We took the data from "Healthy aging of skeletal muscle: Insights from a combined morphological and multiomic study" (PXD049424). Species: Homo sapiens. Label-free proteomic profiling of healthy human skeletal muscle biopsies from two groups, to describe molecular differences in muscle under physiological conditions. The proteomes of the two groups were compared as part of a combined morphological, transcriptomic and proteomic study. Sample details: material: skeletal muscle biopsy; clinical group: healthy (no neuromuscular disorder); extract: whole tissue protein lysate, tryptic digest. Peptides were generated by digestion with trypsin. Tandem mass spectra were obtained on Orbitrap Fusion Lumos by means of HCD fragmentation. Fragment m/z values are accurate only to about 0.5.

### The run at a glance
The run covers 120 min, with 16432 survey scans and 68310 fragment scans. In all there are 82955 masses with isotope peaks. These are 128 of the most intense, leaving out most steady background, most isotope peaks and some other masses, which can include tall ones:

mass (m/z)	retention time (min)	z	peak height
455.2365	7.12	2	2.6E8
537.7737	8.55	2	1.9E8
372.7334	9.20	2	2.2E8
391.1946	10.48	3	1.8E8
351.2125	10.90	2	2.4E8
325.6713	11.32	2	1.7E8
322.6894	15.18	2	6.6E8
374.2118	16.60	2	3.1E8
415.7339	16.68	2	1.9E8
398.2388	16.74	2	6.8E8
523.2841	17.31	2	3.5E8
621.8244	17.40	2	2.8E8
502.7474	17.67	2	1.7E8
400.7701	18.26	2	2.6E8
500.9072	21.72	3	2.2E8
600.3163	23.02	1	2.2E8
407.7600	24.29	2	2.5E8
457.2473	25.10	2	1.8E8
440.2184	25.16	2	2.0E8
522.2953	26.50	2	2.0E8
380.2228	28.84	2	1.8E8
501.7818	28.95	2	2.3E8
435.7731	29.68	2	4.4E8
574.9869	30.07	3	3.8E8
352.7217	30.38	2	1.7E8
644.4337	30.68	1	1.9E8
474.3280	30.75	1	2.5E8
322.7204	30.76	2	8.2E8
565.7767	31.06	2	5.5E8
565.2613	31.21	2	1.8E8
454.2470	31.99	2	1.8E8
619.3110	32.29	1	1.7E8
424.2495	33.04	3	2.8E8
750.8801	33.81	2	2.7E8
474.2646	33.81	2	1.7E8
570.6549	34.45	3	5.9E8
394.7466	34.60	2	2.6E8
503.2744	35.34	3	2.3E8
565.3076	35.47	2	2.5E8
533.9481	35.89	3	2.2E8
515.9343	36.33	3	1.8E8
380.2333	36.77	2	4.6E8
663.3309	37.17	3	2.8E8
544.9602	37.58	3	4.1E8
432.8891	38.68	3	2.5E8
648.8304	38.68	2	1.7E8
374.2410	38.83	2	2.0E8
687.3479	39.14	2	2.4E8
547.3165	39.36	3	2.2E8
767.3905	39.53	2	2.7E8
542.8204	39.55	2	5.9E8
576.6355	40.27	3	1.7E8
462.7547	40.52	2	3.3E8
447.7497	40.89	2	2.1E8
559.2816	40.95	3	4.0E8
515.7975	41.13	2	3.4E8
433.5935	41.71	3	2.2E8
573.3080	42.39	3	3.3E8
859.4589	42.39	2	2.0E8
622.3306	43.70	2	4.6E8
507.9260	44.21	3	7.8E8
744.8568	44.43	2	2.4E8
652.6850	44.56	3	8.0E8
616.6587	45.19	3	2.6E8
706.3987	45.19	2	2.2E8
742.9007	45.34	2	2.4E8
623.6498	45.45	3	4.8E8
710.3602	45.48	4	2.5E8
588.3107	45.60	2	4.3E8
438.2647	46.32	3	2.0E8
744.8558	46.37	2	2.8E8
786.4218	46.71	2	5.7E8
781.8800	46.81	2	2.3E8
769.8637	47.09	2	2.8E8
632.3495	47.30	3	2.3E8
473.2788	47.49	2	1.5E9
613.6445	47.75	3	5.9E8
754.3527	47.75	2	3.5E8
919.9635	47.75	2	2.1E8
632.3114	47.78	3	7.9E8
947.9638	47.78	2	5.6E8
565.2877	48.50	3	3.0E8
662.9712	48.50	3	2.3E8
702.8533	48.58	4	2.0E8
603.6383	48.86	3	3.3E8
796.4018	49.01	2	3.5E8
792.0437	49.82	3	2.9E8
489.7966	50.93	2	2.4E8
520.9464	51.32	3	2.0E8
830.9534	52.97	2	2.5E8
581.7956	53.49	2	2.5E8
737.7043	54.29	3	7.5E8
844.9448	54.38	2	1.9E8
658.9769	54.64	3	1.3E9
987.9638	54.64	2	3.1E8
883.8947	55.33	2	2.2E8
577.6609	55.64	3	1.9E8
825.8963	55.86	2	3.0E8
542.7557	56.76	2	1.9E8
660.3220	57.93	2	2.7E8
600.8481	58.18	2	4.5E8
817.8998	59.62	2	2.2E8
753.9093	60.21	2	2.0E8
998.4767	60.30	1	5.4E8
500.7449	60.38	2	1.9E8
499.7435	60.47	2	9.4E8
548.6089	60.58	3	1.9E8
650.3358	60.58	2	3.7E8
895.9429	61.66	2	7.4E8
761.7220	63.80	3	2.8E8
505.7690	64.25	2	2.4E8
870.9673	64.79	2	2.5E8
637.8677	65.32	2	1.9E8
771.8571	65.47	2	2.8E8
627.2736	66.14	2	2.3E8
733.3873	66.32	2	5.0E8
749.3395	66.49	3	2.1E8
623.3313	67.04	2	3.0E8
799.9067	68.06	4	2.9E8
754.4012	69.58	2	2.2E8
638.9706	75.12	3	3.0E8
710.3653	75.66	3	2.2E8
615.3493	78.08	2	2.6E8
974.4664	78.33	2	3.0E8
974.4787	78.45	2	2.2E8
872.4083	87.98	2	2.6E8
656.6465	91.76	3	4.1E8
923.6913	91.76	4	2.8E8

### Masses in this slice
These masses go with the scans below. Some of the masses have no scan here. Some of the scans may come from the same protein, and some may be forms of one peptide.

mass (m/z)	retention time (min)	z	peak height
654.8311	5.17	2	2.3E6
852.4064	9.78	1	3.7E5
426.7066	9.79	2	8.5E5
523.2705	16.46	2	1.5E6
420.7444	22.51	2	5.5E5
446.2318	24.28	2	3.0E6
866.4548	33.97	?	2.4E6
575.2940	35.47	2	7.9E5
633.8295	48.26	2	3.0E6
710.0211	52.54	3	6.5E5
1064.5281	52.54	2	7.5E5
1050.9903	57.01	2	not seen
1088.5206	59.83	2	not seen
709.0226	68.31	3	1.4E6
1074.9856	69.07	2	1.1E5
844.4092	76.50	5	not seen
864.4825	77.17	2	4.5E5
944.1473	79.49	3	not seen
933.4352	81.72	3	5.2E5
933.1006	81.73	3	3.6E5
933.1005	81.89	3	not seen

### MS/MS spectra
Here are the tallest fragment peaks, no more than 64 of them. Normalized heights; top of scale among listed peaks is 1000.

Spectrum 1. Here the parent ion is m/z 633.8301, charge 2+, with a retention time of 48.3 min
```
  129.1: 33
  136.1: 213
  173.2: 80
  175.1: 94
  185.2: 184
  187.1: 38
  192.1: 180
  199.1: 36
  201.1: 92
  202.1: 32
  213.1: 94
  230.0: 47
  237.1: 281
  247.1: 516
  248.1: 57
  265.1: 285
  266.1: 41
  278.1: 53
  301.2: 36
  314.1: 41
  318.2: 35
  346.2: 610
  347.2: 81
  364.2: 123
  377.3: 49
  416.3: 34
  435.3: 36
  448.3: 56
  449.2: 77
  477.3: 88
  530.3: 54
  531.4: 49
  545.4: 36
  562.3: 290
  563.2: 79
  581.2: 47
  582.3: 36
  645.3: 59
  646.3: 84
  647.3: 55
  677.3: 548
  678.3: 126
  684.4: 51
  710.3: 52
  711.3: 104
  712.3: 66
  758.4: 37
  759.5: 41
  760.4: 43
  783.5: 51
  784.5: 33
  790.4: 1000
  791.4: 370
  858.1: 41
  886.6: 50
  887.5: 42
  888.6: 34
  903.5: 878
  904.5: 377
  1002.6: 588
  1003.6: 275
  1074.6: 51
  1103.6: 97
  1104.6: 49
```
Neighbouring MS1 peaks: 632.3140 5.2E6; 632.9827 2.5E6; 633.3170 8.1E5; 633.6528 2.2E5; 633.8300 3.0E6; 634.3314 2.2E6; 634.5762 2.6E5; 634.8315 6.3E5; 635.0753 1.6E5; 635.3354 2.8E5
Ion assignments:
175.1 y1
278.1 y2
377.3 y3
448.3 y4
562.3 y5
677.3 y6
790.4 y7
903.5 y8
1002.6 y9
1103.6 y10
265.1 b2
364.2 b3
477.3 b4
247.1 b2-H2O
346.2 b3-H2O
1074.6 b10-H2O
237.1 a2
449.2 a4
563.2 y5 iso1
678.3 y6 iso1
791.4 y7 iso1
904.5 y8 iso1
1003.6 y9 iso1
1104.6 y10 iso1
Putative peptide: YTVILDNAVCR
Chance of being right: 0.90
From: Titin (TTN, Q8WZ42)

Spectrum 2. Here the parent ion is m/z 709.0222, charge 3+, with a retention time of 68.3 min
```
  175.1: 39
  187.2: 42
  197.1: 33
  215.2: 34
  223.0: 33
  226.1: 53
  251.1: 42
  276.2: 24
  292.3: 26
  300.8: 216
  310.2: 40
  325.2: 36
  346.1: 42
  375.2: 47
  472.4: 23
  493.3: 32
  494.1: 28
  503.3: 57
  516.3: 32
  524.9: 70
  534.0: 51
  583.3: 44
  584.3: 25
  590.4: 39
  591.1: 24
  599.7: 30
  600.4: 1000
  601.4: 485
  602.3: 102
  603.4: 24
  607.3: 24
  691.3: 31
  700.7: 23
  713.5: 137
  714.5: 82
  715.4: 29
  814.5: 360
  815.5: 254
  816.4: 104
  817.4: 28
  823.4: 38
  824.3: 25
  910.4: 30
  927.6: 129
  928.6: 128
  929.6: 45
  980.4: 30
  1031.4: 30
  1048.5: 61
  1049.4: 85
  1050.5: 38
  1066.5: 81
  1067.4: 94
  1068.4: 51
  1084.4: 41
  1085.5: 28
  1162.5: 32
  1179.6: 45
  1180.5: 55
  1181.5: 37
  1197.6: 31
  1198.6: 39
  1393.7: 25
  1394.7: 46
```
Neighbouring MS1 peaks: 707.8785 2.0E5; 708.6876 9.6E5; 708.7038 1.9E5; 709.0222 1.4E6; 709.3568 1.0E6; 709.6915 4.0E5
Ion assignments:
175.1 y1
276.2 y2
503.3 y4
600.4 y5
300.8 y5(2+)
713.5 y6
814.5 y7
927.6 y8
251.1 b2
493.3 b4
1198.6 b11
583.3 y5-NH3
691.3 b6-H2O
980.4 b9-H2O
1067.4 b10-H2O
1180.5 b11-H2O
1394.7 b13-H2O
223.0 a2
601.4 y5 iso1
714.5 y6 iso1
Putative peptide: YSIEN[Deamidated]TDSSSLLTIPQVTR
Chance of being right: 0.55
Other contenders: YSIENTDSSSLLTIPQVTR picked at isotope +1 0.10
Deamidation and a 13C precursor both add about 1 Da.
From: Titin (TTN, Q8WZ42), if the peptide is right

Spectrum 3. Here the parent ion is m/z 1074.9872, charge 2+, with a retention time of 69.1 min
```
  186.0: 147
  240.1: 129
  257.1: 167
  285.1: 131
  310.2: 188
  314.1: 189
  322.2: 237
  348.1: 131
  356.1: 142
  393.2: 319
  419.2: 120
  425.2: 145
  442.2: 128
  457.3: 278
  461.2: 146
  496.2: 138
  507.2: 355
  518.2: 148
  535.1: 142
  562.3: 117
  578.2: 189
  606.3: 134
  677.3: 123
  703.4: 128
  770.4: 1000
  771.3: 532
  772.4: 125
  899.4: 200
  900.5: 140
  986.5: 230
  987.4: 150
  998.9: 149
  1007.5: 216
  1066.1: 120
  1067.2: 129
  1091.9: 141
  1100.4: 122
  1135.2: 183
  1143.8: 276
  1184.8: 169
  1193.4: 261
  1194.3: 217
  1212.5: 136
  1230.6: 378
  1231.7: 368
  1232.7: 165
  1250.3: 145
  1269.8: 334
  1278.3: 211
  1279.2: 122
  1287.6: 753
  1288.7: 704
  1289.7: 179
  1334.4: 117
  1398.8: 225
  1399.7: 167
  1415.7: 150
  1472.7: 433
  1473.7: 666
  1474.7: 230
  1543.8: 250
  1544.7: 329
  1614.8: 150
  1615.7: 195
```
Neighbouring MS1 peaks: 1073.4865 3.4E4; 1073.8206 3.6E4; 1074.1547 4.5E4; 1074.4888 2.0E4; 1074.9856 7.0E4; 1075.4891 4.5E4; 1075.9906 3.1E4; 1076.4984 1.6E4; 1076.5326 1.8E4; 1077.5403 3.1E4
Ion assignments:
310.2 y2
457.3 y3
770.4 y6
899.4 y7
986.5 y8
1230.6 y10
1287.6 y11
1415.7 y12
1472.7 y13
1543.8 y14
1614.8 y15
322.2 b3
535.1 b5
606.3 b6
677.3 b7
1212.5 y10-H2O
518.2 b5-NH3
393.2 a4
507.2 a5
578.2 a6
1066.1 prec-H2O(2+)
771.3 y6 iso1
900.5 y7 iso1
987.4 y8 iso1
1231.7 y10 iso1
1288.7 y11 iso1
Putative peptide: VC[+47.9847]AVNAAGQGPFSEPSEFYK
Chance of being right: 0.35
From: Titin (TTN, Q8WZ42), if the peptide is right

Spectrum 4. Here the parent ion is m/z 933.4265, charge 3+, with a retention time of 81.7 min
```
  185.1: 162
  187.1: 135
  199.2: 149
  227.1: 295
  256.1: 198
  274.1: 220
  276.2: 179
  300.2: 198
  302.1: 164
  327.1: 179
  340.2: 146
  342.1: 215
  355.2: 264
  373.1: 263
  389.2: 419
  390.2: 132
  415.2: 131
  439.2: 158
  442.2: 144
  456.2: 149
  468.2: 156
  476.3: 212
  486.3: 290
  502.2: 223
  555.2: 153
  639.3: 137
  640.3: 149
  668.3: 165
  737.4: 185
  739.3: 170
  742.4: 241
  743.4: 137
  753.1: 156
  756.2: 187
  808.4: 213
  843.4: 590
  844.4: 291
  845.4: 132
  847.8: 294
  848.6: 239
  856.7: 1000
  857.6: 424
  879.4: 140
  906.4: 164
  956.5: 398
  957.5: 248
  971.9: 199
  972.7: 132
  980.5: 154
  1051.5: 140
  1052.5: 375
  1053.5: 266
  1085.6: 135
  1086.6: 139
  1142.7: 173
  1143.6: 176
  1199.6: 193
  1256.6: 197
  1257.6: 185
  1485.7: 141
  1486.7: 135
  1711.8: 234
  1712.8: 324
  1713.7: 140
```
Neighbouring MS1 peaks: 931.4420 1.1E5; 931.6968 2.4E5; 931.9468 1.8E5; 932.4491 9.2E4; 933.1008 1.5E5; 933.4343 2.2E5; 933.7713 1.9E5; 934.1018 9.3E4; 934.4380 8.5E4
Ion assignments:
276.2 y2
389.2 y3
476.3 y4
639.3 y5
742.4 y6
843.4 y7
956.5 y8
1085.6 y9
1142.7 y10
1199.6 y11
1256.6 y12
808.4 y15(2+)
1712.8 y16
856.7 y16(2+)
906.4 y17(2+)
187.1 b2
274.1 b3
373.1 b4
486.3 b5
1086.6 b10
256.1 b3-H2O
355.2 b4-H2O
468.2 b5-H2O
668.3 b7-H2O
390.2 y3 iso1
743.4 y6 iso1
844.4 y7 iso1
957.5 y8 iso1
1257.6 y12 iso1
Putative peptide: ADSVILSWDVPEDN[+0.9840]GGGEITCYSIEK
Chance of being right: 0.80
From: Titin (TTN, Q8WZ42), if the peptide is right

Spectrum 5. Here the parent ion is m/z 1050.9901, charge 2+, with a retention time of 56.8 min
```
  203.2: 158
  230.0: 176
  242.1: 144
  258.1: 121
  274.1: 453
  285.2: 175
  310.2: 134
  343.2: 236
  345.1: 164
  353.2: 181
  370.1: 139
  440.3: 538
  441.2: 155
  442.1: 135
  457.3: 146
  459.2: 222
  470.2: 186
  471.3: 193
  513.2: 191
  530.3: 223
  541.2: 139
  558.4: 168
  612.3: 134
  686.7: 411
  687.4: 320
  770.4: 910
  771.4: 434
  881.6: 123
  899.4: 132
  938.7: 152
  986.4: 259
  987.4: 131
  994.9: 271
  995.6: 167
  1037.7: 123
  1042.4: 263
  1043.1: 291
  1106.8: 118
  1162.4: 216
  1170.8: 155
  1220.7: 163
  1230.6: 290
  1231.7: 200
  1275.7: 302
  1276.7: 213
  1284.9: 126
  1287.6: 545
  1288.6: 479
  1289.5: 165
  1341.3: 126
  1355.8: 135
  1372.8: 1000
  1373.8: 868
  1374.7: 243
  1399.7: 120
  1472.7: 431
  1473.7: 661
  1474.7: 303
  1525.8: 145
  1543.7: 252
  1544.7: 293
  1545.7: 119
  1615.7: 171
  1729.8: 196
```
Ion assignments:
310.2 y2
457.3 y3
770.4 y6
899.4 y7
986.4 y8
1230.6 y10
1287.6 y11
1472.7 y13
1543.7 y14
203.2 b2
274.1 b3
558.4 b6
440.3 y3-NH3
1525.8 y14-H2O
470.2 b5-NH3
541.2 b6-NH3
612.3 b7-NH3
345.1 a4
459.2 a5
530.3 a6
441.2 y3-NH3 iso1
771.4 y6 iso1
987.4 y8 iso1
1231.7 y10 iso1
1288.6 y11 iso1
1544.7 y14 iso1
Putative peptide: VCAVNAAGQGPFSEPSEFYK
Chance of being right: 0.90
From: Titin (TTN, Q8WZ42)

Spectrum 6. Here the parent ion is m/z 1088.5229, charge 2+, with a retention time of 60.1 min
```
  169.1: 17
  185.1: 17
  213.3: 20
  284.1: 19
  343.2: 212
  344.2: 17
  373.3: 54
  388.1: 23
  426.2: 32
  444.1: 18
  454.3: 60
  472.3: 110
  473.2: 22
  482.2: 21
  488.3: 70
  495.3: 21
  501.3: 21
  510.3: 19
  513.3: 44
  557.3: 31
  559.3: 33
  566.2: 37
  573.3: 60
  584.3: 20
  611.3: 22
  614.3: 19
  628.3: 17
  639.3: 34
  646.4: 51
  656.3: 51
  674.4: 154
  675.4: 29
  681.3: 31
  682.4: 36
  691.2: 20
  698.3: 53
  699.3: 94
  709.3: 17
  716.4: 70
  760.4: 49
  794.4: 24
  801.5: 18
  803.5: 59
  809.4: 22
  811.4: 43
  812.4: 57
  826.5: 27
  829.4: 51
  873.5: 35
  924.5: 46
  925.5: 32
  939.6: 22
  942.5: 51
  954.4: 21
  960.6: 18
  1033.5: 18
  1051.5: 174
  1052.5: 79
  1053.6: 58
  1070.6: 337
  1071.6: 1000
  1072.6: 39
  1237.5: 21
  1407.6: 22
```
Ion assignments:
343.2 y3
472.3 y4
573.3 y5
674.4 y6
803.5 y7
954.4 y8
1051.5 y9
1237.5 y11
1407.6 y13
213.3 b2
656.3 b6
826.5 b8
939.6 b9
454.3 y4-H2O
1033.5 y9-H2O
510.3 b5-NH3
639.3 b6-NH3
809.4 b8-NH3
473.2 y4 iso1
675.4 y6 iso1
1052.5 y9 iso1
Putative peptide: VLAENEIGIGEPC[+47.9847]ETTEPVK
Chance of being right: 0.40
From: Titin (TTN, Q8WZ42), if the peptide is right

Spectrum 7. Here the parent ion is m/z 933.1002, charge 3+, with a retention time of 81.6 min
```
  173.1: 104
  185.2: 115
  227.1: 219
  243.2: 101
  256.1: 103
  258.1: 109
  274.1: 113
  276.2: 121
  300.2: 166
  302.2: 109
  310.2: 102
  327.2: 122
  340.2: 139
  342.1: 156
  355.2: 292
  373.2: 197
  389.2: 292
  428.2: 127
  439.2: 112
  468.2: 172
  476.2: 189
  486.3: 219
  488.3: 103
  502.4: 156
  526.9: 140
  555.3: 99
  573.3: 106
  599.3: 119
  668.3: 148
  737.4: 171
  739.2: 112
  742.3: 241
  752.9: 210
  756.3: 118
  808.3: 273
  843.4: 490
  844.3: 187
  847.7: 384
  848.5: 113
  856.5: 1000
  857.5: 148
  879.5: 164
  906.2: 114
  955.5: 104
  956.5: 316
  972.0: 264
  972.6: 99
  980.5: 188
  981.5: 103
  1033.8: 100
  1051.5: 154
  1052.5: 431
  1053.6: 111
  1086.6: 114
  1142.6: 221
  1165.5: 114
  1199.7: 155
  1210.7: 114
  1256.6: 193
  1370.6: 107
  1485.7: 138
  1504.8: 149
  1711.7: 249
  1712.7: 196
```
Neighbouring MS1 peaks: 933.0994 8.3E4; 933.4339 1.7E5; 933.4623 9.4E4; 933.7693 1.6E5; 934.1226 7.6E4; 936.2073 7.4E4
Ion assignments:
276.2 y2
389.2 y3
476.2 y4
742.3 y6
843.4 y7
956.5 y8
1142.6 y10
1199.7 y11
1256.6 y12
1370.6 y13
1485.7 y14
808.3 y15(2+)
1711.7 y16
856.5 y16(2+)
906.2 y17(2+)
274.1 b3
373.2 b4
486.3 b5
599.3 b6
1086.6 b10
258.1 y2-H2O
256.1 b3-H2O
355.2 b4-H2O
468.2 b5-H2O
668.3 b7-H2O
1165.5 b11-H2O
847.7 y16-H2O(2+) or b17-H2O(2+)
844.3 y7 iso1
Putative peptide: ADSVILSWDVPEDNGGGEITCYSIEK
Chance of being right: 0.90
From: Titin (TTN, Q8WZ42)

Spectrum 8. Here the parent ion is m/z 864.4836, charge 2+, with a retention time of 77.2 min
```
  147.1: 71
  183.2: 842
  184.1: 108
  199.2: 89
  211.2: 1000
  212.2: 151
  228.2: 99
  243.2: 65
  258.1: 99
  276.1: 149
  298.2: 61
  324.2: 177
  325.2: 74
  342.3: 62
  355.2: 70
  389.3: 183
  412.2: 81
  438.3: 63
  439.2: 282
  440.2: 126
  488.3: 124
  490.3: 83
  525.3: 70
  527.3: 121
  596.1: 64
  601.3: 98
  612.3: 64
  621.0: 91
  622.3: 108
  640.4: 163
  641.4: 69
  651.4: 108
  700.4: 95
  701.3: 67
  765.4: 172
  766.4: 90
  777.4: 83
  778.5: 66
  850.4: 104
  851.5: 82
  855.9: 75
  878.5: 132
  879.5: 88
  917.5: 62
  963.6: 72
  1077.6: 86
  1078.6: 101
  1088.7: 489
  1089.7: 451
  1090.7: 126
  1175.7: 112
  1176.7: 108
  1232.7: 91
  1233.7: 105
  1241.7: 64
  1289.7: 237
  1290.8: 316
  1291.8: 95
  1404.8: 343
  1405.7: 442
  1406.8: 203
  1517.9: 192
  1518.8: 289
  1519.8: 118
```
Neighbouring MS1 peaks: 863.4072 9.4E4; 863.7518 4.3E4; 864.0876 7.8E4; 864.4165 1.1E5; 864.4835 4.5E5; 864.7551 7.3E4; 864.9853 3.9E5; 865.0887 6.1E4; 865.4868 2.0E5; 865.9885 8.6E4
Ion assignments:
147.1 y1
276.1 y2
389.3 y3
488.3 y4
651.4 y5
765.4 y6
878.5 y7
1088.7 y9
1175.7 y10
1232.7 y11
1289.7 y12
1404.8 y13
1517.9 y14
211.2 b2
324.2 b3
439.2 b4
640.4 b7
850.4 b9
963.6 b10
1077.6 b11
258.1 y2-H2O
622.3 b7-H2O
183.2 a2
525.3 a6
612.3 a7
641.4 b7 iso1
766.4 y6 iso1
879.5 y7 iso1
Putative peptide: PLIDGGSPIINYVIEK
Chance of being right: 0.99
From: Titin (TTN, Q8WZ42)

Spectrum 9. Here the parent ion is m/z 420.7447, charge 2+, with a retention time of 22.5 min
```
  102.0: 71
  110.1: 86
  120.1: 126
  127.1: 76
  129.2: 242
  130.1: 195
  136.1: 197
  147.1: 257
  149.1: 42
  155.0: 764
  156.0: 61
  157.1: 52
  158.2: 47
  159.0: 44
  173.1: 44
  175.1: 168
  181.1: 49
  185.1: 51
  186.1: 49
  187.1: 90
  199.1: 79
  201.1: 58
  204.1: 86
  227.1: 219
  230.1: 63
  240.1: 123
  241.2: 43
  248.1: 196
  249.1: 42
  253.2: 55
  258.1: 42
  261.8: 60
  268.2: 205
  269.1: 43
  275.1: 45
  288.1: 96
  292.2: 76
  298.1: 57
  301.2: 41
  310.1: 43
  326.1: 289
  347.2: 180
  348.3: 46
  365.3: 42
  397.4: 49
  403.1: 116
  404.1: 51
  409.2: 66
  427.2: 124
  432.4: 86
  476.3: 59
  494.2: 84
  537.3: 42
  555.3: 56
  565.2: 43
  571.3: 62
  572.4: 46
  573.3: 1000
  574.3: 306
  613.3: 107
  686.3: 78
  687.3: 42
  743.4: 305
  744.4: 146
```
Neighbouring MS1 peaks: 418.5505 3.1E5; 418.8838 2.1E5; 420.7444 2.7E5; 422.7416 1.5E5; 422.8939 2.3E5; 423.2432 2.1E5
Ion assignments:
147.1 y1
248.1 y2
347.2 y3
573.3 y5
686.3 y6
743.4 y7
155.0 b2
268.2 b3
365.3 b4
494.2 b5
129.2 y1-H2O
555.3 y5-H2O
127.1 a2
240.1 a3
574.3 y5 iso1
687.3 y6 iso1
744.4 y7 iso1
Putative peptide: PGIPEVTK
Chance of being right: 0.99
From: Titin (TTN, Q8WZ42)

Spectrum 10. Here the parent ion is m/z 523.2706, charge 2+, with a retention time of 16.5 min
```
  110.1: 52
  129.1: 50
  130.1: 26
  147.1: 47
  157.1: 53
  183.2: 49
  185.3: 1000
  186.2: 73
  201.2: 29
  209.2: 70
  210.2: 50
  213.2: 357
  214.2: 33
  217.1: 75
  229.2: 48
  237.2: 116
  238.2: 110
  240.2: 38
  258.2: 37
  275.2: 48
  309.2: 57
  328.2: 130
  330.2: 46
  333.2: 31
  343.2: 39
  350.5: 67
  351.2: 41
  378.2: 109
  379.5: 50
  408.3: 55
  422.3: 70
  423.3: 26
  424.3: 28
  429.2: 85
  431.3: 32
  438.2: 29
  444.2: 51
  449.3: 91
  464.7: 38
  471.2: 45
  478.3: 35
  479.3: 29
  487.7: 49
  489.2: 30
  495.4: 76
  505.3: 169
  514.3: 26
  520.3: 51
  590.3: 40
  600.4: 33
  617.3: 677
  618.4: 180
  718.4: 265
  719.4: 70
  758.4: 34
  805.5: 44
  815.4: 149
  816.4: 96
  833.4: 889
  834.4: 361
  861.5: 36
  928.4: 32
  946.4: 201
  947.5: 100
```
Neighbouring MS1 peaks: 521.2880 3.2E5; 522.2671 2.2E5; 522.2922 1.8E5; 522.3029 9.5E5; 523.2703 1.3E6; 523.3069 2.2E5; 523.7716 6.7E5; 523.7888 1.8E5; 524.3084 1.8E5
Ion assignments:
147.1 y1
275.2 y2
378.2 y3
449.3 y4
520.3 y5
617.3 y6
718.4 y7
833.4 y8
946.4 y9
213.2 b2
328.2 b3
429.2 b4
129.1 y1-H2O
258.2 y2-NH3
431.3 y4-H2O
600.4 y6-NH3
815.4 y8-H2O
928.4 y9-H2O
185.3 a2
514.3 prec-H2O(2+)
618.4 y6 iso1
719.4 y7 iso1
834.4 y8 iso1
947.5 y9 iso1
Putative peptide: VLDTPAACQK
Chance of being right: 0.90
From: Titin (TTN, Q8WZ42)

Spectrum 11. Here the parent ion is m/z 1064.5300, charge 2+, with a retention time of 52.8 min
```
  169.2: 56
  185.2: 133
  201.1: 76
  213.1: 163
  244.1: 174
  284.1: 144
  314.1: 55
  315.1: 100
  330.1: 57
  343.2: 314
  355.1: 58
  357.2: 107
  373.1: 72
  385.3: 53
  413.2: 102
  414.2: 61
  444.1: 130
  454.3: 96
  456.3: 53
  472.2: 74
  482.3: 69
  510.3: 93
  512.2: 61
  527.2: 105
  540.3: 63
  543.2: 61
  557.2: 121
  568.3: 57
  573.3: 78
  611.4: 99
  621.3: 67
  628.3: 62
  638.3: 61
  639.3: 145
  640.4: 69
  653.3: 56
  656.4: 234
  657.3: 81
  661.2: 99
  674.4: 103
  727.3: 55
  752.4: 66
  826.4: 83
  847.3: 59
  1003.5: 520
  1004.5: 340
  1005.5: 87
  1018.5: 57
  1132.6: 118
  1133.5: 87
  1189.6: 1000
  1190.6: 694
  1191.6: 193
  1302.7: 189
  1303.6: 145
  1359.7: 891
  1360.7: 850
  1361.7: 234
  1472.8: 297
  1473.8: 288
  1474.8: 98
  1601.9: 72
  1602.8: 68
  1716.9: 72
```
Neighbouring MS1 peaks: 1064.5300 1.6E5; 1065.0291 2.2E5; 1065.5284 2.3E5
Ion assignments:
343.2 y3
472.2 y4
573.3 y5
674.4 y6
1003.5 y9
1132.6 y10
1189.6 y11
1302.7 y12
1359.7 y13
1472.8 y14
1601.9 y15
213.1 b2
284.1 b3
413.2 b4
527.2 b5
656.4 b6
826.4 b8
454.3 y4-H2O
510.3 b5-NH3
638.3 b6-H2O
639.3 b6-NH3
752.4 b7-NH3
185.2 a2
385.3 a4
628.3 a6
640.4 b6-NH3 iso1
1004.5 y9 iso1
1133.5 y10 iso1
1190.6 y11 iso1
1303.6 y12 iso1
1360.7 y13 iso1
1473.8 y14 iso1
1602.8 y15 iso1
Putative peptide: VLAENEIGIGEPCETTEPVK
Chance of being right: 0.90
From: Titin (TTN, Q8WZ42)

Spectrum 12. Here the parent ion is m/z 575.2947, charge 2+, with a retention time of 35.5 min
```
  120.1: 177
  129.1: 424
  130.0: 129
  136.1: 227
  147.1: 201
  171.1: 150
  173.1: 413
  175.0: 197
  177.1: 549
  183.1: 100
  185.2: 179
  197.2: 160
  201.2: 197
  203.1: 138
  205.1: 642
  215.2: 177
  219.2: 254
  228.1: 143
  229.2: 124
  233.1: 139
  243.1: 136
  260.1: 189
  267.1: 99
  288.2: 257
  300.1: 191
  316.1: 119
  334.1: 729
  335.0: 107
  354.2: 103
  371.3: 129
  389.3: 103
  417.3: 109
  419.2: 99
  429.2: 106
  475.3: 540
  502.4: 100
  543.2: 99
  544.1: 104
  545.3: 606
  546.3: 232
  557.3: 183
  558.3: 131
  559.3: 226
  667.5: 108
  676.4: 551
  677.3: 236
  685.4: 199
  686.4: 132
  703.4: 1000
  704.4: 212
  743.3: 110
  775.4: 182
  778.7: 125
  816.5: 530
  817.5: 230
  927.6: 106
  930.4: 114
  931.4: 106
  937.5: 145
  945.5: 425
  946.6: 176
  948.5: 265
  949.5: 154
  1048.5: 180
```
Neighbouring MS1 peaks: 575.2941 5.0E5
Ion assignments:
147.1 y1
260.1 y2
475.3 y4
703.4 y6
816.5 y7
945.5 y8
1048.5 y9
205.1 b2
334.1 b3
129.1 y1-H2O
557.3 y5-NH3
685.4 y6-H2O
927.6 y8-H2O
316.1 b3-H2O
429.2 b4-H2O
177.1 a2
419.2 a4
704.4 y6 iso1
817.5 y7 iso1
946.6 y8 iso1
Putative peptide: TCEIEVSQLK
Chance of being right: 0.90
From: Titin (TTN, Q8WZ42)

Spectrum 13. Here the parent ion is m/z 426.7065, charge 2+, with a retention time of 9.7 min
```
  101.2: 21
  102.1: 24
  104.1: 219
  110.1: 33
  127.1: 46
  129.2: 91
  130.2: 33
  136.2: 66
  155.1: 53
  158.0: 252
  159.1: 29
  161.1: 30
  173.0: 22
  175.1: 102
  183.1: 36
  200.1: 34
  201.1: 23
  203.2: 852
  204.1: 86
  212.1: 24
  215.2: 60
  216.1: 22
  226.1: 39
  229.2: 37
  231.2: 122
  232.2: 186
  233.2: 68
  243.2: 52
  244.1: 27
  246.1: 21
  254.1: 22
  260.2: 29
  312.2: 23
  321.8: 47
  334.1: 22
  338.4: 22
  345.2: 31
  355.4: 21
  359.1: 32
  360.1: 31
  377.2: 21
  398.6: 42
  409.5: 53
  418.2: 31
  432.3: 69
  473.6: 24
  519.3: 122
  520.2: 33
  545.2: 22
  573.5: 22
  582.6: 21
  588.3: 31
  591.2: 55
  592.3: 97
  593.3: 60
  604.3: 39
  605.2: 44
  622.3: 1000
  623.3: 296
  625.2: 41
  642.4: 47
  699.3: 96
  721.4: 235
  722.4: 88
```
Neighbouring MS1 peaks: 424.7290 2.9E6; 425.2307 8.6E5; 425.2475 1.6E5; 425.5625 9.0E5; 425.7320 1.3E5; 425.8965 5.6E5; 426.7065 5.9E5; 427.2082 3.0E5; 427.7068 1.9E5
Ion assignments:
175.1 y1
246.1 y2
345.2 y3
432.3 y4
519.3 y5
622.3 y6
721.4 y7
231.2 b2
334.1 b3
158.0 y1-NH3
229.2 y2-NH3
604.3 y6-H2O
203.2 a2
520.2 y5 iso1
623.3 y6 iso1
722.4 y7 iso1
Putative peptide: MVCSSVAR
Chance of being right: 0.90
From: Titin (TTN, Q8WZ42)

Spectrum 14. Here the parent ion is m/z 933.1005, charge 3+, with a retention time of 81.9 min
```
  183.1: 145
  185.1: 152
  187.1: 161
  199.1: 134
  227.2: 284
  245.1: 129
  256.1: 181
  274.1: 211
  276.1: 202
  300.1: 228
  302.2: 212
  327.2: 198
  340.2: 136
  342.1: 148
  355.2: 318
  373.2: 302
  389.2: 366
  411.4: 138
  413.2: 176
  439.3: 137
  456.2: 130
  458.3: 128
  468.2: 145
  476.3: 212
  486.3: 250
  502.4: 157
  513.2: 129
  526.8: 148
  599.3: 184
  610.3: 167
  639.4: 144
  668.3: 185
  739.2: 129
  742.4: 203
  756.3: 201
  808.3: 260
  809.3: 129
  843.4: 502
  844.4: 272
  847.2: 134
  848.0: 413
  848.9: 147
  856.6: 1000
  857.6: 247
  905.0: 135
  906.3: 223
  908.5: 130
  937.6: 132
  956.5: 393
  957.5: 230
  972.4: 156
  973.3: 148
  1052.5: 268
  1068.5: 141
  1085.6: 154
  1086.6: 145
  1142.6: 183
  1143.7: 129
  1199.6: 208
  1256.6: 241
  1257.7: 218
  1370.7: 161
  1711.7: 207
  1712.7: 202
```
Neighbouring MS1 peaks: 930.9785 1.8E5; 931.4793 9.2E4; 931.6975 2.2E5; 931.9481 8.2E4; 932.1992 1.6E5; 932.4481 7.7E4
Same precursor as scan 7 and at about the same time. Recurring here: scan 7's y10, y11, y12, y13, y15(2+), y16, y16(2+) and y17(2+).
Ion assignments:
276.1 y2
389.2 y3
476.3 y4
639.4 y5
742.4 y6
843.4 y7
956.5 y8
1085.6 y9
1142.6 y10
1199.6 y11
1256.6 y12
1370.7 y13
808.3 y15(2+)
1711.7 y16
856.6 y16(2+)
906.3 y17(2+)
187.1 b2
274.1 b3
373.2 b4
486.3 b5
599.3 b6
256.1 b3-H2O
355.2 b4-H2O
468.2 b5-H2O
668.3 b7-H2O
848.0 b17-H2O(2+)
458.3 y4-H2O or a5
1068.5 b10-H2O or y9-NH3
844.4 y7 iso1
957.5 y8 iso1
1143.7 y10 iso1
1257.7 y12 iso1
Putative peptide: ADSVILSWDVPEDNGGGEITCYSIEK
Chance of being right: 0.90
From: Titin (TTN, Q8WZ42)

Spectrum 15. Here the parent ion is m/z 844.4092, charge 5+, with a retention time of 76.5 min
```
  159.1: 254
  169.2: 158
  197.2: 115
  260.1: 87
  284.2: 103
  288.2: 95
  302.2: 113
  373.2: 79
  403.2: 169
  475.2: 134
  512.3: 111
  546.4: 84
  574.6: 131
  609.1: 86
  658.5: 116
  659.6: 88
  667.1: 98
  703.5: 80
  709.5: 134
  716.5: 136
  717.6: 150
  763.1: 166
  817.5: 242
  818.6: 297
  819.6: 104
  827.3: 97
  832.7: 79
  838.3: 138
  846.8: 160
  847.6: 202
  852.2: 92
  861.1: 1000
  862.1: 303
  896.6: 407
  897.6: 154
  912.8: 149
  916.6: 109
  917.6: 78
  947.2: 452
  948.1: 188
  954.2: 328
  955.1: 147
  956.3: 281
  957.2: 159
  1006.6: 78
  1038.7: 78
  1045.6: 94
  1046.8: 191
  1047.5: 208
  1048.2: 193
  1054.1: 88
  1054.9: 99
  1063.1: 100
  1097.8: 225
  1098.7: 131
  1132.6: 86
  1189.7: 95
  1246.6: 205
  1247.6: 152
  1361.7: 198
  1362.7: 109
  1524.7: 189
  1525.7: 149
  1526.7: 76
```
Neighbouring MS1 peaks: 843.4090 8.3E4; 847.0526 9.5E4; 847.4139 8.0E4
Ion assignments:
512.3 y4
817.5 y7
916.6 y8
1045.6 y9
1132.6 y10
1189.7 y11
1246.6 y12
1361.7 y13
1524.7 y14
763.1 y14(2+)
861.1 y16(2+)
896.6 y17(2+)
954.2 y18(2+)
1097.8 y20(2+)
667.1 b13(2+)
717.6 b14(2+)
818.6 b16(2+)
912.8 b18(2+)
956.3 b19(2+)
1063.1 b21(2+)
947.2 b19-H2O(2+)
1054.1 b21-H2O(2+)
716.5 y6 or a8
159.1 imm W
917.6 y8 iso1
1247.6 y12 iso1
1362.7 y13 iso1
1525.7 y14 iso1
Putative peptide: IPGPPGKPVIYNVTSDGMSLTWDAPVYDGGSEVTGFHVEK picked at isotope +1
Chance of being right: 0.25
Other contenders: IPGPPGKPVIYN[Deamidated]VTSDGMSLTWDAPVYDGGSEVTGFHVEK 0.20
Deamidation and a 13C precursor both add about 1 Da.
From: Titin (TTN, Q8WZ42), if the peptide is right

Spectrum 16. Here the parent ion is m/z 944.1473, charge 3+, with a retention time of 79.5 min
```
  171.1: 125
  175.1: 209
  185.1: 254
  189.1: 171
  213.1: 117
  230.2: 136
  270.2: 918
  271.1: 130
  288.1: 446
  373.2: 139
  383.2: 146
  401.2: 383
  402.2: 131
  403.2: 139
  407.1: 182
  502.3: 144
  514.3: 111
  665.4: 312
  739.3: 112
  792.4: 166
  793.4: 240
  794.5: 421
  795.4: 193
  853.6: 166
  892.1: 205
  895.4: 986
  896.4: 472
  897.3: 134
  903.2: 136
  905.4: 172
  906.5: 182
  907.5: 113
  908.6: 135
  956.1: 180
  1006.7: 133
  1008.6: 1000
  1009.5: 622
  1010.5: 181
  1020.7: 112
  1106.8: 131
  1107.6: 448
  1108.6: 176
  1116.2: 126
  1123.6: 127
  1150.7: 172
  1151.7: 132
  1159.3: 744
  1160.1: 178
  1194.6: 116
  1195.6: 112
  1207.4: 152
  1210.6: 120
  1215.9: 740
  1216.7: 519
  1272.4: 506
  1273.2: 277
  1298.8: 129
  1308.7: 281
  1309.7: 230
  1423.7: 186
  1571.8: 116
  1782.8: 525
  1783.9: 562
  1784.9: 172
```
Ion assignments:
175.1 y1
403.2 y3
502.3 y4
665.4 y5
794.5 y6
895.4 y7
1008.6 y8
1107.6 y9
1194.6 y10
1308.7 y12
1423.7 y13
1782.8 y16
892.1 y16(2+)
956.1 y17(2+)
1006.7 y18(2+)
1159.3 y20(2+)
1215.9 y21(2+)
1272.4 y22(2+)
189.1 b2
288.1 b3
401.2 b4
514.3 b5
171.1 b2-H2O
270.2 b3-H2O
383.2 b4-H2O
853.6 b16-H2O(2+)
373.2 a4
402.2 b4 iso1
795.4 y6 iso1
896.4 y7 iso1
1009.5 y8 iso1
1108.6 y9 iso1
1309.7 y12 iso1
1783.9 y16 iso1
Putative peptide: TSVILSW[Dioxidation]TKPDFDGGSVITEYVVER
Chance of being right: 0.85
From: Titin (TTN, Q8WZ42)

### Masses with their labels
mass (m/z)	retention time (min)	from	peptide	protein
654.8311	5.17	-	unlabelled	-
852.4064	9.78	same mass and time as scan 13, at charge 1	MVCSSVAR	TTN
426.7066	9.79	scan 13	MVCSSVAR	TTN
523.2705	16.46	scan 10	VLDTPAACQK	TTN
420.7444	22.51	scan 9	PGIPEVTK	TTN
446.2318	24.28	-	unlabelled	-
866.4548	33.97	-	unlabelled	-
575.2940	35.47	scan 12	TCEIEVSQLK	TTN
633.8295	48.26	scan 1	YTVILDNAVCR	TTN
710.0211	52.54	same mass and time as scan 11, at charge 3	VLAENEIGIGEPCETTEPVK	TTN
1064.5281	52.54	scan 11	VLAENEIGIGEPCETTEPVK	TTN
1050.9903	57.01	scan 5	VCAVNAAGQGPFSEPSEFYK	TTN
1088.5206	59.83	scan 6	VLAENEIGIGEPC[+47.9847]ETTEPVK (only a guess)	TTN, if the peptide is right
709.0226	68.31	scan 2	YSIEN[Deamidated]TDSSSLLTIPQVTR (uncertain)	TTN, if the peptide is right
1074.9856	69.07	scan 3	VC[+47.9847]AVNAAGQGPFSEPSEFYK (only a guess)	TTN, if the peptide is right
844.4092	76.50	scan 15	IPGPPGKPVIYNVTSDGMSLTWDAPVYDGGSEVTGFHVEK picked at isotope +1 (only a guess)	TTN, if the peptide is right
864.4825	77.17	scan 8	PLIDGGSPIINYVIEK	TTN
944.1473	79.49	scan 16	TSVILSW[Dioxidation]TKPDFDGGSVITEYVVER	TTN
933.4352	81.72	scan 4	ADSVILSWDVPEDN[+0.9840]GGGEITCYSIEK (uncertain)	TTN, if the peptide is right
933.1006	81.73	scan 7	ADSVILSWDVPEDNGGGEITCYSIEK	TTN
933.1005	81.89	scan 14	ADSVILSWDVPEDNGGGEITCYSIEK	TTN

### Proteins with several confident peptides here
- Scans 1, 5, 7, 8, 9, 10, 11, 12, 13, 14 and 16: 10 peptides of Titin (TTN, Q8WZ42). These scans cover residues 27996-28003, 28067-28086, 28289-28298, 28316-28331, 28366-28385, 28404-28428, 28444-28453, 28561-28571, 28598-28623 and 28633-28640 of its 34350 residues. Scans 2, 3, 4, 6 and 15 may belong here too.